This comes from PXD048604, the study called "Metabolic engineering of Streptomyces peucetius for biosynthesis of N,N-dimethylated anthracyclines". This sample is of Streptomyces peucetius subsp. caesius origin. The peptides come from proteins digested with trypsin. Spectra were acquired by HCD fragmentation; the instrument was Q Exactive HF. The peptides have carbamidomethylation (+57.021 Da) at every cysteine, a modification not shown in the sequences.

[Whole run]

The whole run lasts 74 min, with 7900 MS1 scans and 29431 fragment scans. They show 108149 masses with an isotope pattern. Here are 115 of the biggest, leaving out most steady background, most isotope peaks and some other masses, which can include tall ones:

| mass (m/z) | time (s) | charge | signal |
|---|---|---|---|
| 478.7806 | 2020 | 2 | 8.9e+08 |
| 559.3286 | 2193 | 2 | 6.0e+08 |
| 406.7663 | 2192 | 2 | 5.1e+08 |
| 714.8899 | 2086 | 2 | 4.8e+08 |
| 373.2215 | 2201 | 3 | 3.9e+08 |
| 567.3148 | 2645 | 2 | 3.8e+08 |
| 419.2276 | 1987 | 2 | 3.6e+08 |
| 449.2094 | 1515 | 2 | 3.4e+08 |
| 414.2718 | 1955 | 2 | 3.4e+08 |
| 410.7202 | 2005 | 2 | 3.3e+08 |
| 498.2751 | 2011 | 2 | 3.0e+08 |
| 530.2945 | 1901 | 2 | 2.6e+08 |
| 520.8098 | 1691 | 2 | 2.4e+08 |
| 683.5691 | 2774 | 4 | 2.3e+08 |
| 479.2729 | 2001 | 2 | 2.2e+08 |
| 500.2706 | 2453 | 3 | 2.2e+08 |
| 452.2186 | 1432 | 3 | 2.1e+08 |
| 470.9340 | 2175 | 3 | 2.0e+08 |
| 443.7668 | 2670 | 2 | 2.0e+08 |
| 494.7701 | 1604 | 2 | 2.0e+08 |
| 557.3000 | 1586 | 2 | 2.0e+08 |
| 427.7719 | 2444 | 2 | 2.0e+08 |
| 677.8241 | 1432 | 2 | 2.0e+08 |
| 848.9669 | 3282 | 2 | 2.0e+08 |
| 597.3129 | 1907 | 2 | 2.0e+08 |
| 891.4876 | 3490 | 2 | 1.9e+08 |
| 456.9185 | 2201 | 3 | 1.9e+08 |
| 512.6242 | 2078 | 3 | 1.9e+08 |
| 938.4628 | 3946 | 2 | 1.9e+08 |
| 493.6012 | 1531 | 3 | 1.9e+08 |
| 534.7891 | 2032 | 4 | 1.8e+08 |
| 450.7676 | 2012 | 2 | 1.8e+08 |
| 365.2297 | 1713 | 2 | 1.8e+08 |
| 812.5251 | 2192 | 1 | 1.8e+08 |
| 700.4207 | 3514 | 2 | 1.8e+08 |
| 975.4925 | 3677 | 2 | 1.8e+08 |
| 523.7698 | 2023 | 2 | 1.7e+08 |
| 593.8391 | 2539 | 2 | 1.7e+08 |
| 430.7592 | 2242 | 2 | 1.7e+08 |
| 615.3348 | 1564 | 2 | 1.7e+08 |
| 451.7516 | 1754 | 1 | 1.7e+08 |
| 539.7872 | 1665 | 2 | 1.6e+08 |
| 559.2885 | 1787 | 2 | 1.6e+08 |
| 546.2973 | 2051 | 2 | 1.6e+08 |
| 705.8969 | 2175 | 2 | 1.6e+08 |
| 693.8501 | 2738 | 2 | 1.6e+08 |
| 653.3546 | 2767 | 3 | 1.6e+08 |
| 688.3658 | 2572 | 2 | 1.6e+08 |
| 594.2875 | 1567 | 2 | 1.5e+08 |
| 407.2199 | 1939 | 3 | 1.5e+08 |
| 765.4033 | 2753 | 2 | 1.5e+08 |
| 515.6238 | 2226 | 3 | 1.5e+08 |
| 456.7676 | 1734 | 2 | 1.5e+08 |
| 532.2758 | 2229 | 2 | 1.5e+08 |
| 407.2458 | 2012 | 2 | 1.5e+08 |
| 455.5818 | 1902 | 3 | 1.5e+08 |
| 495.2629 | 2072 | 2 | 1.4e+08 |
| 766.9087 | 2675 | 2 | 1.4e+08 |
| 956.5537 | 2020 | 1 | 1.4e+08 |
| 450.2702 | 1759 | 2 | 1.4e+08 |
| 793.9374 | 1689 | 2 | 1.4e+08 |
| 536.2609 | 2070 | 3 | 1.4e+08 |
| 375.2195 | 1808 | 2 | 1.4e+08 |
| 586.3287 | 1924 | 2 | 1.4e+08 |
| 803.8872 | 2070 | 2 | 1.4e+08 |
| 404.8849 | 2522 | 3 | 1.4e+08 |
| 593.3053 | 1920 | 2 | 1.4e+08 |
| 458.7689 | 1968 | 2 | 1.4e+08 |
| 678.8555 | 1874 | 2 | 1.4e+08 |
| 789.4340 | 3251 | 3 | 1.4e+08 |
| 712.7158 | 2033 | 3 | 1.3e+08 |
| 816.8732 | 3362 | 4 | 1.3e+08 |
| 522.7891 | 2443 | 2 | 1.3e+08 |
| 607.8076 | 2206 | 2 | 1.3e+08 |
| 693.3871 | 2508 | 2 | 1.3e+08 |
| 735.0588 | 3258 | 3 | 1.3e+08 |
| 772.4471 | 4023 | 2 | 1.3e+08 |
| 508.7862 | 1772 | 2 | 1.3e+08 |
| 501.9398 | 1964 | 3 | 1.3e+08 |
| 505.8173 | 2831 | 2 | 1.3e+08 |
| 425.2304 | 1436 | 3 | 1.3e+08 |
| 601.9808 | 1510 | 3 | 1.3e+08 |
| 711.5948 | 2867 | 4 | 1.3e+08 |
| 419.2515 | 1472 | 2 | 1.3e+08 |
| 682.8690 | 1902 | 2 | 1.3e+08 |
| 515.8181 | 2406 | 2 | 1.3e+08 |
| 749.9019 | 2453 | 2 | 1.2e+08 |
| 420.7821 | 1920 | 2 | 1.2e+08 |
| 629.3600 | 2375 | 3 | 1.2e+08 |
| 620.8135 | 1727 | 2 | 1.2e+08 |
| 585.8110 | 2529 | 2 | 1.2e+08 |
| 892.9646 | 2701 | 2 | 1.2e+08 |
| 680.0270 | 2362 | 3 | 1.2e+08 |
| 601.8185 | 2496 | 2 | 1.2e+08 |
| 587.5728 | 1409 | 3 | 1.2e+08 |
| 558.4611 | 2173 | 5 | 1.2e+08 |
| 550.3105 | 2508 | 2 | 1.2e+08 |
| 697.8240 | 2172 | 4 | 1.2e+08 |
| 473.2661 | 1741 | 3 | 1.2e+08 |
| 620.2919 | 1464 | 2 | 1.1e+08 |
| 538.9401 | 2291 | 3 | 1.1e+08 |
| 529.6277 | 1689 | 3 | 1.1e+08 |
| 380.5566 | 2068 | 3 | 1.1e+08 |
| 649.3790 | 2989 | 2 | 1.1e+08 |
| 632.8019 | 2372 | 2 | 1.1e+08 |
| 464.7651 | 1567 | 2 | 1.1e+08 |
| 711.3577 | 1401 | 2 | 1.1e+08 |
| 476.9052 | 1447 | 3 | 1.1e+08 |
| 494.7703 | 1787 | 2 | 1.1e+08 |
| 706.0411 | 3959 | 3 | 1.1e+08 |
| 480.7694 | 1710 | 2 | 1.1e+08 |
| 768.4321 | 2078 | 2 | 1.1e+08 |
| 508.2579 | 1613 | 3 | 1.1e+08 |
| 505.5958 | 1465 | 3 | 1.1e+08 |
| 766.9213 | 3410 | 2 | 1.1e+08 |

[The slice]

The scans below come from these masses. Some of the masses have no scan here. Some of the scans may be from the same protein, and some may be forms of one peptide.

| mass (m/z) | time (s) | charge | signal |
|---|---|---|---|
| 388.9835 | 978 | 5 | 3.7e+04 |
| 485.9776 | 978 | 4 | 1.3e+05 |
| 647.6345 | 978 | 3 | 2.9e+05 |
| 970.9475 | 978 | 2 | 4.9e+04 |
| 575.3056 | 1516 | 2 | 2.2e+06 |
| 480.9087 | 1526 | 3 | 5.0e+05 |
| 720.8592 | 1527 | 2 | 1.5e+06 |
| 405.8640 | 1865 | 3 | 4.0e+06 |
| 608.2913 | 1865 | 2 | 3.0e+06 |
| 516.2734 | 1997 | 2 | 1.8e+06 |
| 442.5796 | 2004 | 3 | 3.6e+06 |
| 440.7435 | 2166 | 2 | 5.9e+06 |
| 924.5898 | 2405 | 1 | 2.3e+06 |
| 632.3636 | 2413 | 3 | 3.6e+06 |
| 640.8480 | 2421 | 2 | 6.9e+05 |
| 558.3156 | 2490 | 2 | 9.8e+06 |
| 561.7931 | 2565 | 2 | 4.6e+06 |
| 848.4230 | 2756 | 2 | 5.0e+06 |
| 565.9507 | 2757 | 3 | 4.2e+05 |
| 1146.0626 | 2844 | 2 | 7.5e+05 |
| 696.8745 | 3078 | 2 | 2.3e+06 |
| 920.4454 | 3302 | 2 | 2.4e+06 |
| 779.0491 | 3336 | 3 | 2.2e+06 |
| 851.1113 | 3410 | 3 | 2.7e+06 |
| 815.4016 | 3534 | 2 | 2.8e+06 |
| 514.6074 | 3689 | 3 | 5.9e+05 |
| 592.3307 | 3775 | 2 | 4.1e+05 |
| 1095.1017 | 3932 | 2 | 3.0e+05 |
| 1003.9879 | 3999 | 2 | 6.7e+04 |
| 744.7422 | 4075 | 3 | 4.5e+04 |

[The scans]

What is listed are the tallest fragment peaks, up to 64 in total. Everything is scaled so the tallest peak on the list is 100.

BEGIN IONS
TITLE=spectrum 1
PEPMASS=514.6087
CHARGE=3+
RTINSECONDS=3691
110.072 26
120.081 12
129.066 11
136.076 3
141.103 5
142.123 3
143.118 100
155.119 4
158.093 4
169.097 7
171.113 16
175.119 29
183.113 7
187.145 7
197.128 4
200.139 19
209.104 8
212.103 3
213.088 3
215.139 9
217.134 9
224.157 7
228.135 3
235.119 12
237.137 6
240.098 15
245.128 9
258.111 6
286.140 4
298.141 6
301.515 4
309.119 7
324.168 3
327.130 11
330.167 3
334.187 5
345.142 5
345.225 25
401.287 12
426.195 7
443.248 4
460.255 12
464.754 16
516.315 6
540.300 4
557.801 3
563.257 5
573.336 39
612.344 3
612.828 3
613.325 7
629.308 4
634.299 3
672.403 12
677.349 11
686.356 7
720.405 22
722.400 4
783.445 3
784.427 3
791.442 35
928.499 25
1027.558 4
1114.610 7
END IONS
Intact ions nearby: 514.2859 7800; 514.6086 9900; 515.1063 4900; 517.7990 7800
Shortlist:
1. GIEQSVHAFLDAVR - 0.99
Peaks accounted for:
mz,ion
175.119,y1
345.225,y3
460.255,y4
573.336,y5
720.405,y6
791.442,y7
928.499,y8
464.754,y8(2+)
1114.610,y10
557.801,y10(2+)
686.356,y12(2+)
171.113,b2
158.093,y1-17
612.828,y11-18(2+)
613.325,y11-17(2+)
677.349,y12-18(2+)
143.118,a2
209.104,internal HA
237.137,internal VH
240.098,internal EQ-18
258.111,internal EQ
286.140,internal DAV
324.168,internal SVH
327.130,internal EQS-18
345.142,internal EQS
110.072,H immonium
120.081,F immonium

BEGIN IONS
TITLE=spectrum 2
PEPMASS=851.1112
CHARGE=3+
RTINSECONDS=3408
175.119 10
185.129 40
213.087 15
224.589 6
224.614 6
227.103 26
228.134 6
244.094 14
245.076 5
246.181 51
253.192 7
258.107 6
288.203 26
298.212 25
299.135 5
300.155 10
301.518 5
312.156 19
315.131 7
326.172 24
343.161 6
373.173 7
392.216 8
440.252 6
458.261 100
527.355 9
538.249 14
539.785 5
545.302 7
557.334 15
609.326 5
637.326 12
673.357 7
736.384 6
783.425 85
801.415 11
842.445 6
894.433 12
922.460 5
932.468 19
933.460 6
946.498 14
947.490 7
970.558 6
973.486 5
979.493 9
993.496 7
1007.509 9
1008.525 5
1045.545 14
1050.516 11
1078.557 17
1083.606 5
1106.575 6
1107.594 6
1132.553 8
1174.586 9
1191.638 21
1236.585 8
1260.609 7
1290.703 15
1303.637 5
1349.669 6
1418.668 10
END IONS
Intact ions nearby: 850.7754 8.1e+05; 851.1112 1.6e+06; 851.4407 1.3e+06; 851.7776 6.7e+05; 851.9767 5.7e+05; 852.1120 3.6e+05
Shortlist:
1. AILADAGLTHDLVGADAYPEVPDVK at M+1 - 0.90
Source protein: dITP/XTP pyrophosphatase (rdgB, A0ABY6I5Z1)
Peaks accounted for:
mz,ion
246.181,y2
458.261,y4
557.334,y5
783.425,y7
392.216,y7(2+)
946.498,y8
1132.553,y10
1260.609,y12
185.129,b2
298.212,b3
1078.557,b11
539.785,b11(2+)
1191.638,b12
1290.703,b13
440.252,y4-18
1174.586,y23-18(2+)
213.087,internal PD
227.103,internal PE
228.134,internal VGA
244.094,internal DAG
258.107,internal ADA
300.155,internal LAD
312.156,internal VPD
315.131,internal ADAG
326.172,internal PEV
343.161,internal VGAD
538.249,internal PEVPD

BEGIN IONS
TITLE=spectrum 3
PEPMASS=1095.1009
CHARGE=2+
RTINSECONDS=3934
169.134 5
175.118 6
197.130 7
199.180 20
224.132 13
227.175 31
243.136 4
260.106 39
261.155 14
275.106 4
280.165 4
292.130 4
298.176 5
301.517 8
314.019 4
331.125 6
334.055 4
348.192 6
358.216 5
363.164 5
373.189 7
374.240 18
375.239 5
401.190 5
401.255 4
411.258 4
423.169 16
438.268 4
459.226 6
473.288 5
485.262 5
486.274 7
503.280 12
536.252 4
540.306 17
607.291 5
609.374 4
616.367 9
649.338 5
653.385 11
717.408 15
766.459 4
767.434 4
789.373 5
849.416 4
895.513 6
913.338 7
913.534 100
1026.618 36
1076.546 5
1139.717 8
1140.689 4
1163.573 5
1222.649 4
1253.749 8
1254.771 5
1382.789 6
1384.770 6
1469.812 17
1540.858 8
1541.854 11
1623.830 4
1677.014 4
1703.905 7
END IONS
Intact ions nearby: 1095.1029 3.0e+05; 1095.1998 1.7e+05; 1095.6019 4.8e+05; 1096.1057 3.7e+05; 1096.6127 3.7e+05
Shortlist:
1. LIMQYASENIIPVTLELGGK - 0.99
Source protein: Aldehyde dehydrogenase family protein (OGH68_24875, A0ABY6IBK7)
Peaks accounted for:
mz,ion
261.155,y3
374.240,y4
503.280,y5
616.367,y6
717.408,y7
913.534,y9
1026.618,y10
1253.749,y12
1382.789,y13
1469.812,y14
1540.858,y15
1703.905,y16
227.175,b2
358.216,b3
486.274,b4
649.338,b5
1163.573,b10
199.180,a2
169.134,internal PV-28
197.130,internal PV
243.136,internal LE
260.106,internal MQ
280.165,internal PVT-18
292.130,internal QY
298.176,internal PVT
331.125,internal SEN
363.164,internal QYA
373.189,internal IMQ
411.258,internal IPVT
423.169,internal MQY
438.268,internal NIIP
536.252,internal IMQY
540.306,internal PVTLE
653.385,internal PVTLEL
1541.854,y15 iso1

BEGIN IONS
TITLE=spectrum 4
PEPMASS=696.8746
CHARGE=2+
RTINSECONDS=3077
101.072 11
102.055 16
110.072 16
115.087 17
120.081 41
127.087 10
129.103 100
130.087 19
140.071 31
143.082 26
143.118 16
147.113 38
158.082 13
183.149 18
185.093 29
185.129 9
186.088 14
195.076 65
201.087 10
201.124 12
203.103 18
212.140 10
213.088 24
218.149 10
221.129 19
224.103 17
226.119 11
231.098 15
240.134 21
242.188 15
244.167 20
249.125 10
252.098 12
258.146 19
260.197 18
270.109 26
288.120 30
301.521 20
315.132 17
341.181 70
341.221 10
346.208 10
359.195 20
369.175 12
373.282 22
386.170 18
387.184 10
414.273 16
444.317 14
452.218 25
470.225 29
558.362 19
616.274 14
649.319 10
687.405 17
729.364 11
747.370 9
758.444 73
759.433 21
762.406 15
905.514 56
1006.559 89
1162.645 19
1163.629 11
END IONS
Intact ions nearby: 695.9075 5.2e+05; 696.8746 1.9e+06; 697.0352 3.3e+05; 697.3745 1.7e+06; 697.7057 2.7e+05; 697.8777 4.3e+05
Shortlist:
1. ETGVTFAENALLK - 0.99
Source protein: dITP/XTP pyrophosphatase (rdgB, A0ABY6I5Z1)
Peaks accounted for:
mz,ion
147.113,y1
260.197,y2
373.282,y3
444.317,y4
558.362,y5
687.405,y6
758.444,y7
905.514,y8
1006.559,y9
1162.645,y11
231.098,b2
288.120,b3
387.184,b4
129.103,y1-18
130.087,y1-17
242.188,y2-18
213.088,b2-18
270.109,b3-18
369.175,b4-18
470.225,b5-18
102.055,a1
203.103,a2
359.195,a4
185.129,internal AL
186.088,internal NA
201.087,internal AE
201.124,internal VT
221.129,internal TF-28
240.134,internal TGV-18
249.125,internal TF
258.146,internal TGV
315.132,internal AEN
386.170,internal AENA
120.081,F immonium

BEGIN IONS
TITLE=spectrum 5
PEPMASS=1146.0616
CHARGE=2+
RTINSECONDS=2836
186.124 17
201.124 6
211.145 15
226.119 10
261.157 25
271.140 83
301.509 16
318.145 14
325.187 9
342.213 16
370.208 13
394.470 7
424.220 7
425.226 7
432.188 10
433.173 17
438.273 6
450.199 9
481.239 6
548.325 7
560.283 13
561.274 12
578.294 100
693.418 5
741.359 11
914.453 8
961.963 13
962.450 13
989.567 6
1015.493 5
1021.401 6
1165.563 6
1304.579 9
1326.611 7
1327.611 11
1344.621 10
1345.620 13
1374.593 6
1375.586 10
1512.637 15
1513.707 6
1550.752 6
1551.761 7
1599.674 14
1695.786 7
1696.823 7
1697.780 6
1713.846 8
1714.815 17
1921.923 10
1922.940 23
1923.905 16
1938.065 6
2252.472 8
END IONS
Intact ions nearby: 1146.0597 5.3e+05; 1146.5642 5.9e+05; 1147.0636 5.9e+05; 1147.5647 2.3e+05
Shortlist:
1. GVNVPLLSHAECTATYPGYNK - 0.90
Peaks accounted for:
mz,ion
261.157,y2
424.220,y3
481.239,y4
578.294,y5
741.359,y6
1374.593,y12
1921.923,y17
271.140,b3
370.208,b4
693.418,b7
1550.752,b15
1713.846,b16
561.274,y5-17
1695.786,b16-18
1696.823,b16-17
342.213,a4
201.124,internal LS
211.145,internal PL
318.145,internal YPG
432.188,internal PGYN
1551.761,b15 iso1

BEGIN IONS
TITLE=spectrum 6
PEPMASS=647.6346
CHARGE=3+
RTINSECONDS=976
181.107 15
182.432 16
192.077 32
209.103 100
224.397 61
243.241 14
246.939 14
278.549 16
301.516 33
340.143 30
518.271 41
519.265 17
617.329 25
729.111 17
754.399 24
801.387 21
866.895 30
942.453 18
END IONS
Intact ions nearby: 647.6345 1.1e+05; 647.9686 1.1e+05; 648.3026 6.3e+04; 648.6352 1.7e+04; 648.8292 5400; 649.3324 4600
Shortlist:
1. AHMEEDTGKSTHVGGATGR - 0.90
Peaks accounted for:
mz,ion
518.271,y6
617.329,y7
754.399,y8
801.387,y16(2+)
866.895,y17(2+)
209.103,b2
340.143,b3
181.107,a2

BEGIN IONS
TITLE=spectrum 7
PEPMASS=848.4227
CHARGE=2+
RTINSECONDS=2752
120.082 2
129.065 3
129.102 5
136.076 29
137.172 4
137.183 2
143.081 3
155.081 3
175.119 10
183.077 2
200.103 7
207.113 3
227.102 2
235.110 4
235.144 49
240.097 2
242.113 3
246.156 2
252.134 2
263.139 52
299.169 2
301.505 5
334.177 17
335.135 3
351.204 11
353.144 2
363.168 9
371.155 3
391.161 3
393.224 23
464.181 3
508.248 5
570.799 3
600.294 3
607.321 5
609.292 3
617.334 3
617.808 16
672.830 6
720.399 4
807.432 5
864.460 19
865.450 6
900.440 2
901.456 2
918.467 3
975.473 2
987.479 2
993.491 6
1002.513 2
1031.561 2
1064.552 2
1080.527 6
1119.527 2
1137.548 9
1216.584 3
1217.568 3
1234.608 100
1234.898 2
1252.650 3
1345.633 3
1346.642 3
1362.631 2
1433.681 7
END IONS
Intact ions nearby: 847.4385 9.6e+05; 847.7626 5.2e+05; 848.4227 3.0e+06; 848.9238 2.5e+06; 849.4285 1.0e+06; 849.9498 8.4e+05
Shortlist:
1. VYAQPGSEGSIVDFAR - 0.99
Source protein: Aldehyde dehydrogenase family protein (OGH68_24875, A0ABY6IBK7)
Peaks accounted for:
mz,ion
175.119,y1
246.156,y2
393.224,y3
508.248,y4
607.321,y5
720.399,y6
807.432,y7
864.460,y8
993.491,y9
1080.527,y10
1137.548,y11
1234.608,y12
617.808,y12(2+)
1433.681,y14
263.139,b2
334.177,b3
975.473,y9-18
1119.527,y11-18
1216.584,y12-18
1217.568,y12-17
609.292,y12-17(2+)
1345.633,y13-17
672.830,y13-18(2+)
235.144,a2
155.081,internal PG
200.103,internal AQ
207.113,internal YA-28
235.110,internal YA
242.113,internal PGS
363.168,internal YAQ
371.155,internal PGSE
120.082,F immonium
136.076,Y immonium
1346.642,y13-17 iso1

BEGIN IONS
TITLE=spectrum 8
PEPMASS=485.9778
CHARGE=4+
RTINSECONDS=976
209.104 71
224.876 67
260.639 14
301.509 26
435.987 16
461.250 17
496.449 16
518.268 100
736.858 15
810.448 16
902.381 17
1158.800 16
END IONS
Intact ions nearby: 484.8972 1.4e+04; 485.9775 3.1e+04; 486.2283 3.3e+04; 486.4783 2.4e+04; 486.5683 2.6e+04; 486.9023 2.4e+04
Shortlist:
1. AHMEEDTGKSTHVGGATGR - 0.60
Peaks accounted for:
mz,ion
461.250,y5
518.268,y6
736.858,y15(2+)
209.104,b2

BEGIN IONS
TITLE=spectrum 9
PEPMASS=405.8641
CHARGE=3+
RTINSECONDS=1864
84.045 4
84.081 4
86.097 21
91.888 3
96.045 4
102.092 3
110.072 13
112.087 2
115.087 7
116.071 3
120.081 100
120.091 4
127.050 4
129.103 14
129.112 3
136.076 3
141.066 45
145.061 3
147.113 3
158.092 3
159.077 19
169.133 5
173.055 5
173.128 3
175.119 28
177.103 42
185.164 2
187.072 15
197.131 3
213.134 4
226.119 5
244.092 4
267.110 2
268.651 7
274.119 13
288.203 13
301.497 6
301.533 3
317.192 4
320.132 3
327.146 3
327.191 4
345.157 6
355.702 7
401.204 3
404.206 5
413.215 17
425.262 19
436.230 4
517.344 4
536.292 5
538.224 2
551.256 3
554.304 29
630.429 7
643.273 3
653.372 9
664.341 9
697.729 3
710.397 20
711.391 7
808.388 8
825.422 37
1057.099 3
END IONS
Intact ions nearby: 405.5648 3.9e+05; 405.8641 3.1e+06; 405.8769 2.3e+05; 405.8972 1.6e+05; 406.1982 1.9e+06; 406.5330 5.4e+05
Shortlist:
1. ADGFDGVEHLR - 0.99
Peaks accounted for:
mz,ion
175.119,y1
288.203,y2
425.262,y3
213.134,y3(2+)
554.304,y4
653.372,y5
327.191,y5(2+)
710.397,y6
355.702,y6(2+)
825.422,y7
413.215,y7(2+)
187.072,b2
244.092,b3
158.092,y1-17
536.292,y4-18
268.651,y4-18(2+)
808.388,y7-17
404.206,y7-18(2+)
159.077,a2
145.061,internal DG-28
173.055,internal DG
267.110,internal EH
84.045,E-18 immonium
86.097,L/I immonium
110.072,H immonium
112.087,R-17 immonium
120.081,F immonium
129.112,R immonium

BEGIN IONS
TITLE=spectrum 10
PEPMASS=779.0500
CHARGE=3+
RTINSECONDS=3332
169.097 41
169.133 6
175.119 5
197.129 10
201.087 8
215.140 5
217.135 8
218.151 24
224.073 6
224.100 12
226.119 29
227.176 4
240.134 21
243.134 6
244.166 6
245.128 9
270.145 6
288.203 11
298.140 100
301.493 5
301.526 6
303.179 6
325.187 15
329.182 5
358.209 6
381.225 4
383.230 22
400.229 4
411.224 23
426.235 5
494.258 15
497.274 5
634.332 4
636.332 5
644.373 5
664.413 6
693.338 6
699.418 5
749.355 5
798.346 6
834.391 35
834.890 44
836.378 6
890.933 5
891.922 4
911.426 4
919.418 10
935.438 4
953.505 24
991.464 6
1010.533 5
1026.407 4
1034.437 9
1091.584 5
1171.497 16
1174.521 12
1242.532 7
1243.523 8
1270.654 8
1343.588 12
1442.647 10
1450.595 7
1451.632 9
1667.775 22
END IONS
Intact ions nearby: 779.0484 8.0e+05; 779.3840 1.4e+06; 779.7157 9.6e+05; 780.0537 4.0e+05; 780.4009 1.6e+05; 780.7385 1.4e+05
Shortlist:
1. ASVPAEIPQVTAHDFYDFEAK - 0.99
Peaks accounted for:
mz,ion
218.151,y2
494.258,y4
919.418,y7
1034.437,y8
1171.497,y9
1242.532,y10
1343.588,y11
1442.647,y12
1667.775,y14
834.391,y14(2+)
890.933,y15(2+)
426.235,b5
329.182,y3-18
240.134,b3-18
298.140,internal PAE
325.187,internal PQV
411.224,internal PAEI
497.274,internal PQVTA
634.332,internal PQVTAH
636.332,internal PAEIPQ
834.890,y14(2+) iso1

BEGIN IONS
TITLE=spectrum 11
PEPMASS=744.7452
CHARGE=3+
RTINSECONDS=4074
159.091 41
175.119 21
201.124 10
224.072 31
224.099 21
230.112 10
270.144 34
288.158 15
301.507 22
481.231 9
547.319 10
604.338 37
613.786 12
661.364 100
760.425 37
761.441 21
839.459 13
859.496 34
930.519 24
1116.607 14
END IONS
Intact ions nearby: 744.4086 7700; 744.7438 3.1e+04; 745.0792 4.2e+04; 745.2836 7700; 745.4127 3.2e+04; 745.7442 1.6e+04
Shortlist:
1. SSLASAALTAAATWAVVGGTTLGR - 0.90
Peaks accounted for:
mz,ion
175.119,y1
547.319,y5
604.338,y6
661.364,y7
760.425,y8
859.496,y9
930.519,y10
288.158,b3
1116.607,b13
270.144,b3-18
201.124,internal SL
230.112,internal ASA
159.091,W immonium

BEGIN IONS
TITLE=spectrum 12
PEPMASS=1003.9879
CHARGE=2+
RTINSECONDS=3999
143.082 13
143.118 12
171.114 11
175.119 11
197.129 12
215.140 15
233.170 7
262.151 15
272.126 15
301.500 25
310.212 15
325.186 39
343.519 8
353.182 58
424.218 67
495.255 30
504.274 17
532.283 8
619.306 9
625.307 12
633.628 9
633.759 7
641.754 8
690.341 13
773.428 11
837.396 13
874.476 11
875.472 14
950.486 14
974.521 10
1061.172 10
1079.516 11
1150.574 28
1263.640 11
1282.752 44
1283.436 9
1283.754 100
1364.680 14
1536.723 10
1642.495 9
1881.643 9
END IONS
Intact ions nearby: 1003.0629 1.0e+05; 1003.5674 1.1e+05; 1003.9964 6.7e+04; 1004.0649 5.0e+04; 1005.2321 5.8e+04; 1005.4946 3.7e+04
Shortlist:
1. AVEGNGDTLAELFADLESR - 0.99
Source protein: MoaD/ThiS family protein (OGH68_13195, A0ABY6I7X4)
Peaks accounted for:
mz,ion
175.119,y1
262.151,y2
504.274,y4
619.306,y5
690.341,y6
837.396,y7
950.486,y8
1079.516,y9
1150.574,y10
1263.640,y11
1364.680,y12
1536.723,y14
171.114,b2
143.118,a2

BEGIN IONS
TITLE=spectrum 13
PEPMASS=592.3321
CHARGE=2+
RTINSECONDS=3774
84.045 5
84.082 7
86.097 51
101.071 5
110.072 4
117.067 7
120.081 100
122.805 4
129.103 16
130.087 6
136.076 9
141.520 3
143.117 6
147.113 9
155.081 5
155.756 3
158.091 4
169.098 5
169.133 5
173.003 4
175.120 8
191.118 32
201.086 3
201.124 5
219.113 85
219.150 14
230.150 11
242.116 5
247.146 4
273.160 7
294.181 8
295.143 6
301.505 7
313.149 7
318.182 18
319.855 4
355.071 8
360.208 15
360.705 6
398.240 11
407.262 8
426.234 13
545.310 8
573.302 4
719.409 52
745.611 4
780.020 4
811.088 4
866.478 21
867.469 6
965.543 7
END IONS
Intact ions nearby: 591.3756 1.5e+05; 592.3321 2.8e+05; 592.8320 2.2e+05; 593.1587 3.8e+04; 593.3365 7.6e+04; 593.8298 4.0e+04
Shortlist:
1. FAVFPGSALFK - 0.99
Peaks accounted for:
mz,ion
147.113,y1
294.181,y2
407.262,y3
719.409,y7
360.208,y7(2+)
866.478,y8
965.543,y9
219.113,b2
318.182,b3
129.103,y1-18
130.087,y1-17
191.118,a2
155.081,internal PG
219.150,internal VF-28
242.116,internal PGS
247.146,internal VF
313.149,internal PGSA
426.234,internal PGSAL
573.302,internal PGSALF
84.082,K-17 immonium
86.097,L/I immonium
120.081,F immonium

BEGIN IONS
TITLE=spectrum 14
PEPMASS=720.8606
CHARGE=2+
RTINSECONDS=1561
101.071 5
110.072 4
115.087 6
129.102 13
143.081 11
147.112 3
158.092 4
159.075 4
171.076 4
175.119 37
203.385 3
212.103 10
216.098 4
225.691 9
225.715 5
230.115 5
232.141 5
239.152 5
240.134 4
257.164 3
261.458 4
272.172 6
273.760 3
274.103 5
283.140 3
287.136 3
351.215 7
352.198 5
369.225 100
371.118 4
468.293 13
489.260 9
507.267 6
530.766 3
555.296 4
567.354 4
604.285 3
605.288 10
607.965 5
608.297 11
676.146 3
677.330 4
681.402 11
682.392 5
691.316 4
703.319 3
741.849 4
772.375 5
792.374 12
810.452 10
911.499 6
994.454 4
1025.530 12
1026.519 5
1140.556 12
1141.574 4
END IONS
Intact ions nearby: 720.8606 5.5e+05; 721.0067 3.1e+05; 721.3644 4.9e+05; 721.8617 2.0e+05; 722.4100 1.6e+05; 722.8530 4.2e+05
Shortlist:
1. AASADNTENVVPPR - 0.99
Peaks accounted for:
mz,ion
175.119,y1
272.172,y2
369.225,y3
468.293,y4
567.354,y5
681.402,y6
810.452,y7
911.499,y8
1025.530,y9
1140.556,y10
143.081,b2
230.115,b3
158.092,y1-17
351.215,y3-18
352.198,y3-17
212.103,b3-18
283.140,b4-18
115.087,a2
159.075,internal AS
216.098,internal NT
274.103,internal SAD

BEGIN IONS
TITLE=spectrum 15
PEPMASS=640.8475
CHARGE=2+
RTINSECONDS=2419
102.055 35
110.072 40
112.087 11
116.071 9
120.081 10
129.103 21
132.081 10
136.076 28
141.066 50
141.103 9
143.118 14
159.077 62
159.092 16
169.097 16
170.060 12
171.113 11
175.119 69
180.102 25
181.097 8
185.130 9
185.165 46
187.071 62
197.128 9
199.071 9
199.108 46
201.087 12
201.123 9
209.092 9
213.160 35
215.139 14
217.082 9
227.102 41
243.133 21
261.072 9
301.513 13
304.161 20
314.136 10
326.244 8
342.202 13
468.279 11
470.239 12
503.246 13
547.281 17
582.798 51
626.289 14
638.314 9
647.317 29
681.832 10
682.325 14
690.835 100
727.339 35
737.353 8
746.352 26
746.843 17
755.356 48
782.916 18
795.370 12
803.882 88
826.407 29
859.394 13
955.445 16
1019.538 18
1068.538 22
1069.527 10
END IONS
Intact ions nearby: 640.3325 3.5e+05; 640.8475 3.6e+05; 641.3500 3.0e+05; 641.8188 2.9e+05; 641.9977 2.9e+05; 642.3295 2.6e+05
Shortlist:
1. LVLEVTSSNYR - 0.99
Source protein: Uma2 family endonuclease (OGH68_15930, A0ABY6I743)
Peaks accounted for:
mz,ion
175.119,y1
626.289,y5
727.339,y6
826.407,y7
955.445,y8
1068.538,y9
213.160,b2
326.244,b3
185.165,a2
342.202,internal VLE
102.055,E immonium
112.087,R-17 immonium
136.076,Y immonium

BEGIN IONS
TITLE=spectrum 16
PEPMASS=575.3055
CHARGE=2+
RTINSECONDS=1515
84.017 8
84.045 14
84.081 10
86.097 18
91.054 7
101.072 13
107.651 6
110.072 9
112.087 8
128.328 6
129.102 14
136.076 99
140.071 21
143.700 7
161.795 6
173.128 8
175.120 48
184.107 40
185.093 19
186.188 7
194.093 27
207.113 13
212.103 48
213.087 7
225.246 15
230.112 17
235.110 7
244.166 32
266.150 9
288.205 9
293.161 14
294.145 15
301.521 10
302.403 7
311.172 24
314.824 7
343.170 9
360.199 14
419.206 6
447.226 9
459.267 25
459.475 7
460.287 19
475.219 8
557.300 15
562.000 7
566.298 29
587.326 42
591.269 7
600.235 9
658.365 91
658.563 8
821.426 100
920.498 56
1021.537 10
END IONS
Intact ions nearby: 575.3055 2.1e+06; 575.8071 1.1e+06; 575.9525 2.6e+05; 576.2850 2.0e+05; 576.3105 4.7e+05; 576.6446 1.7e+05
Shortlist:
1. QTVYAQVNAR - 0.99
Source protein: SIMPL domain-containing protein (OGH68_08700, A0ABY6I3J2)
Peaks accounted for:
mz,ion
175.120,y1
360.199,y3
459.267,y4
587.326,y5
658.365,y6
821.426,y7
920.498,y8
1021.537,y9
230.112,b2
343.170,y3-17
212.103,b2-18
213.087,b2-17
311.172,b3-18
475.219,b4-17
101.072,a1
566.298,parent-18(2+)
207.113,internal YA-28
235.110,internal YA
84.045,Q-17 immonium
112.087,R-17 immonium
136.076,Y immonium

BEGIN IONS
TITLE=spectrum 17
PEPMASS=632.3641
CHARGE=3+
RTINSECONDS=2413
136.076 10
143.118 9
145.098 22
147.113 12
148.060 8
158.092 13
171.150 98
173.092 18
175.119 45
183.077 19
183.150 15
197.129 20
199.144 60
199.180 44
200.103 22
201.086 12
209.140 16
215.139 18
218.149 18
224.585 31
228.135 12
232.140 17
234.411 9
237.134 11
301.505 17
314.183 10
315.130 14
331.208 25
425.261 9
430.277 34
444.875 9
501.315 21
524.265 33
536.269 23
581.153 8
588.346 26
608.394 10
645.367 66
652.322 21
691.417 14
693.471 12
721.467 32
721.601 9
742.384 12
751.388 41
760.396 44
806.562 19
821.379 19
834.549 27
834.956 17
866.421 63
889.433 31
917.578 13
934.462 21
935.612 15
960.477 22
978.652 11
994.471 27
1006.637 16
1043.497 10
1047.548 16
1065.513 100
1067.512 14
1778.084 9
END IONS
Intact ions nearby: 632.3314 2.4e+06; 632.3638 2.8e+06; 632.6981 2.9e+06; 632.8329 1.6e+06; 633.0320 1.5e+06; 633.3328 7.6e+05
Shortlist: no confident match

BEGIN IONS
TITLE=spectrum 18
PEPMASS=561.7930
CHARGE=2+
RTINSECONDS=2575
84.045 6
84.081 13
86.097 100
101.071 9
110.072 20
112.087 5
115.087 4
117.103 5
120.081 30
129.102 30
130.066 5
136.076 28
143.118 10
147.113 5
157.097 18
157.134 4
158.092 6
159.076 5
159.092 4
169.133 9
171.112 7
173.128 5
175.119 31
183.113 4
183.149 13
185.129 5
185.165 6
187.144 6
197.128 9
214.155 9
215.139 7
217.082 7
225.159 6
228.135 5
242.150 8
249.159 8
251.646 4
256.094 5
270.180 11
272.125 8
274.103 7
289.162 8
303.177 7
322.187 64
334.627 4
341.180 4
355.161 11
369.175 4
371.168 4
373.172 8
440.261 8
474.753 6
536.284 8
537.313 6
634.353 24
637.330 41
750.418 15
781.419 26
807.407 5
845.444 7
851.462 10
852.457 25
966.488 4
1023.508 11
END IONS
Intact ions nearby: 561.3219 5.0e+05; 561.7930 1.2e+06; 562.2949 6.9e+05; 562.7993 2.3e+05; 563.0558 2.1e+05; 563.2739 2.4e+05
Shortlist:
1. VGDTITVDFR - 0.99
Peaks accounted for:
mz,ion
175.119,y1
322.187,y2
536.284,y4
637.330,y5
750.418,y6
851.462,y7
966.488,y8
1023.508,y9
157.097,b2
272.125,b3
373.172,b4
158.092,y1-17
355.161,b4-18
129.102,a2
187.144,internal TI-28
197.128,internal TI-18
215.139,internal TI
217.082,internal DT
256.094,internal GDT-18
274.103,internal GDT
86.097,L/I immonium
112.087,R-17 immonium
120.081,F immonium

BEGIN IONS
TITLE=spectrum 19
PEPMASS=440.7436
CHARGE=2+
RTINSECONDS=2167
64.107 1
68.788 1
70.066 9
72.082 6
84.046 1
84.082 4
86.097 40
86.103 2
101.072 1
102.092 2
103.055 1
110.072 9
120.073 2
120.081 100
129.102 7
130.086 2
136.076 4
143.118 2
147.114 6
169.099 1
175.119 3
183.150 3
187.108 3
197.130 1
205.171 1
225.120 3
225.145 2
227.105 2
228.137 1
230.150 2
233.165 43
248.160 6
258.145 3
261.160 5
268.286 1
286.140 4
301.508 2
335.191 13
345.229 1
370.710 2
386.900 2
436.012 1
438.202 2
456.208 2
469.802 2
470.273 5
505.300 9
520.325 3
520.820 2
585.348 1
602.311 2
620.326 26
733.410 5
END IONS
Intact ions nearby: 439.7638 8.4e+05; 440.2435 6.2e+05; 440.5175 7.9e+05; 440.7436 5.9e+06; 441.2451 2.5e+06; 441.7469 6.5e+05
Shortlist:
1. FLDGISTK - 0.99
Source protein: MoaD/ThiS family protein (OGH68_13195, A0ABY6I7X4)
Peaks accounted for:
mz,ion
147.114,y1
248.160,y2
335.191,y3
505.300,y5
620.326,y6
733.410,y7
261.160,b2
129.102,y1-18
130.086,y1-17
230.150,y2-18
602.311,y6-18
233.165,a2
258.145,internal GIS
286.140,internal LDG
84.082,K-17 immonium
86.097,L/I immonium
120.081,F immonium

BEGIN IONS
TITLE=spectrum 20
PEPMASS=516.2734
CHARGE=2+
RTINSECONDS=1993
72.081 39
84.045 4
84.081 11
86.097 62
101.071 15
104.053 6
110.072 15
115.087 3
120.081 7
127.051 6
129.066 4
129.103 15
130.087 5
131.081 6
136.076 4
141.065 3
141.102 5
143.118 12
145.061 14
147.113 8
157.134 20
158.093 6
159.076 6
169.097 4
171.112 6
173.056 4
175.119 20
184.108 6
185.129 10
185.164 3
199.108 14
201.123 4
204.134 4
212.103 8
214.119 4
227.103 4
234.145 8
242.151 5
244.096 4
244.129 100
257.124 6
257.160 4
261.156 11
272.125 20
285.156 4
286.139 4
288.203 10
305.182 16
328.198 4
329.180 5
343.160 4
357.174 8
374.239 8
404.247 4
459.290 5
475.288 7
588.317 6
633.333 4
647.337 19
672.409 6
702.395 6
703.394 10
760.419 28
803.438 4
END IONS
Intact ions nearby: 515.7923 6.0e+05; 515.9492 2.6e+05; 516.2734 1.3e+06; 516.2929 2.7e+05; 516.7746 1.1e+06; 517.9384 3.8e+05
Shortlist: unassigned

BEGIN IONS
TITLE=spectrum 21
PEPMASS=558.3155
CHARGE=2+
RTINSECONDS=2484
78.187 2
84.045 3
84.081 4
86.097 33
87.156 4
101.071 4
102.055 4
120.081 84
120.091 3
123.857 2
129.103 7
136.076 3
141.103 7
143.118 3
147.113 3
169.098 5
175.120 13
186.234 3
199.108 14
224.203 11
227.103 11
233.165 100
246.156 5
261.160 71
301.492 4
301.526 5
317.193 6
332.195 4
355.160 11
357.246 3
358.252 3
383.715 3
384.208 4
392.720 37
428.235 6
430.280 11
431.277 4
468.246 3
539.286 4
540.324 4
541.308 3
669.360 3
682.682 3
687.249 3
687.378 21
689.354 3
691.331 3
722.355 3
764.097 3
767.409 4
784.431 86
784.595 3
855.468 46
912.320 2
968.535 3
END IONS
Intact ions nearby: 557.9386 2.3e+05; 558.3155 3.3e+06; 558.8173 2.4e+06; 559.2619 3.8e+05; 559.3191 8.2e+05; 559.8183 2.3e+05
Shortlist:
1. FLAPEQLAAR - 0.99
Peaks accounted for:
mz,ion
175.120,y1
246.156,y2
317.193,y3
430.280,y4
687.378,y6
784.431,y7
392.720,y7(2+)
855.468,y8
428.235,y8(2+)
261.160,b2
332.195,b3
541.308,y5-17
767.409,y7-17
383.715,y7-18(2+)
384.208,y7-17(2+)
233.165,a2
141.103,internal AP-28
169.098,internal AP
199.108,internal PE-28
227.103,internal PE
355.160,internal PEQ
468.246,internal PEQL
539.286,internal PEQLA
84.045,E-18 immonium
86.097,L/I immonium
101.071,Q immonium
102.055,E immonium
120.081,F immonium

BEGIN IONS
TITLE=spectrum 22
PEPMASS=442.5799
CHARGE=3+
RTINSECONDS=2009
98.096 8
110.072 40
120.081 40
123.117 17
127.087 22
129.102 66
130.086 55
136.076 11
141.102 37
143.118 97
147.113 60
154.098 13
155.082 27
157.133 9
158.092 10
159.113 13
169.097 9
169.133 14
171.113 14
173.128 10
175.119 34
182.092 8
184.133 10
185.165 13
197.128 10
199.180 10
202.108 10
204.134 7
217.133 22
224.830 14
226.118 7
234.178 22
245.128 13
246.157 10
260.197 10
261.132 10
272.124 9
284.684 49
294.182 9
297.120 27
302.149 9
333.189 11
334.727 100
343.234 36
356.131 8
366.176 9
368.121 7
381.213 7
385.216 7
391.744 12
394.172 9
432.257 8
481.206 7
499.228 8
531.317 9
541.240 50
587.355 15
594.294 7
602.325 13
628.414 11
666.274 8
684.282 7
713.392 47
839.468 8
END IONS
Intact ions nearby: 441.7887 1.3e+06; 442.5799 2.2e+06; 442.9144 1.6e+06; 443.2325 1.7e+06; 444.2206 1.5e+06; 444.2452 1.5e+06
Shortlist: none found

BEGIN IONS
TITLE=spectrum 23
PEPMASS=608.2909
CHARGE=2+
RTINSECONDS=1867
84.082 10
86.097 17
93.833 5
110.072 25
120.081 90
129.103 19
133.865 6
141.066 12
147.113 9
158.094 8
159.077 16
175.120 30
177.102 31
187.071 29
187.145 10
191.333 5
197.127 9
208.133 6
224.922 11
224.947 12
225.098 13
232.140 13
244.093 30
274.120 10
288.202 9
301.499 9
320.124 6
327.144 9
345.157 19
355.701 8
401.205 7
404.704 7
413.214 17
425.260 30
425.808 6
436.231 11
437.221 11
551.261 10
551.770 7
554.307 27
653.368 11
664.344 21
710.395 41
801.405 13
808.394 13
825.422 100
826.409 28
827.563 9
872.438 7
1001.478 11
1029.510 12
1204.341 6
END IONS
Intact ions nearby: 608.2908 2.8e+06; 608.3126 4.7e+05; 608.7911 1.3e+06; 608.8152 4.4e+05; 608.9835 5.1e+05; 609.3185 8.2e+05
Same neutral mass as scan 9, at another charge and at about the same time. Recurring here: that scan's y2, y3, y4, y5, y6, y6(2+), y7 and y7(2+).
Shortlist:
1. ADGFDGVEHLR - 0.99
Peaks accounted for:
mz,ion
175.120,y1
288.202,y2
425.260,y3
554.307,y4
653.368,y5
710.395,y6
355.701,y6(2+)
825.422,y7
413.214,y7(2+)
1029.510,y9
187.071,b2
244.093,b3
158.094,y1-17
808.394,y7-17
404.704,y7-17(2+)
159.077,a2
320.124,internal DGF
86.097,L/I immonium
110.072,H immonium
120.081,F immonium

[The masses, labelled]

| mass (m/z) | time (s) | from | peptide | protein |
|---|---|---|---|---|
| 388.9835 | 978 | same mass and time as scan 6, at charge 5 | AHMEEDTGKSTHVGGATGR | - |
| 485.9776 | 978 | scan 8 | AHMEEDTGKSTHVGGATGR (uncertain) | - |
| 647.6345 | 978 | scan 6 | AHMEEDTGKSTHVGGATGR | - |
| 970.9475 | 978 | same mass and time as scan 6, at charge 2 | AHMEEDTGKSTHVGGATGR | - |
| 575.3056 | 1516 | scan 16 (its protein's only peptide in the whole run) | QTVYAQVNAR | SIMPL domain-containing protein (A0ABY6I3J2) (rests on one peptide) |
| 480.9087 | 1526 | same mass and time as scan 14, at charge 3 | AASADNTENVVPPR | - |
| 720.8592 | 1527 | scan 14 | AASADNTENVVPPR | - |
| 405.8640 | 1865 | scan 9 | ADGFDGVEHLR | - |
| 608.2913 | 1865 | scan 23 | ADGFDGVEHLR | - |
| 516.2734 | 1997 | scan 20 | unknown | - |
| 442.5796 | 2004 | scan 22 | unknown | - |
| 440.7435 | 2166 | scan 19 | FLDGISTK | MoaD/ThiS family protein (A0ABY6I7X4) |
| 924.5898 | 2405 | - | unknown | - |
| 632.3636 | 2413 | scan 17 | unknown | - |
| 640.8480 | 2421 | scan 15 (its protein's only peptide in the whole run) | LVLEVTSSNYR | Uma2 family endonuclease (A0ABY6I743) (rests on one peptide) |
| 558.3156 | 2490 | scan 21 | FLAPEQLAAR | - |
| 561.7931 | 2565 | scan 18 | VGDTITVDFR | - |
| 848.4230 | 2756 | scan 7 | VYAQPGSEGSIVDFAR | Aldehyde dehydrogenase family protein (A0ABY6IBK7) |
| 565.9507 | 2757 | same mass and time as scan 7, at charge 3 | VYAQPGSEGSIVDFAR | Aldehyde dehydrogenase family protein (A0ABY6IBK7) |
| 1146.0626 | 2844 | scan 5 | GVNVPLLSHAECTATYPGYNK | - |
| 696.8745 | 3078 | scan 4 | ETGVTFAENALLK | rdgB |
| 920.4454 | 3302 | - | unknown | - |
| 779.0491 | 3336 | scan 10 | ASVPAEIPQVTAHDFYDFEAK | - |
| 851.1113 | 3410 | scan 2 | AILADAGLTHDLVGADAYPEVPDVK at M+1 | rdgB |
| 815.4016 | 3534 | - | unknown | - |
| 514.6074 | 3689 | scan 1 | GIEQSVHAFLDAVR | - |
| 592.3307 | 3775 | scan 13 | FAVFPGSALFK | - |
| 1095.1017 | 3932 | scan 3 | LIMQYASENIIPVTLELGGK | Aldehyde dehydrogenase family protein (A0ABY6IBK7) |
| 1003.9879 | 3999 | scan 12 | AVEGNGDTLAELFADLESR | MoaD/ThiS family protein (A0ABY6I7X4) |
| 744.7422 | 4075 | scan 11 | SSLASAALTAAATWAVVGGTTLGR | - |

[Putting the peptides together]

- Scans 2 and 4: 2 peptides of dITP/XTP pyrophosphatase (rdgB, A0ABY6I5Z1). These scans cover residues 19-56 of its 200 residues.
- Scans 3 and 7: 2 peptides of Aldehyde dehydrogenase family protein (OGH68_24875, A0ABY6IBK7). These scans cover residues 2-17 and 247-266 of its 505 residues.
- Scans 12 and 19: 2 peptides of MoaD/ThiS family protein (OGH68_13195, A0ABY6I7X4). These scans cover residues 20-38 and 70-77 of its 95 residues.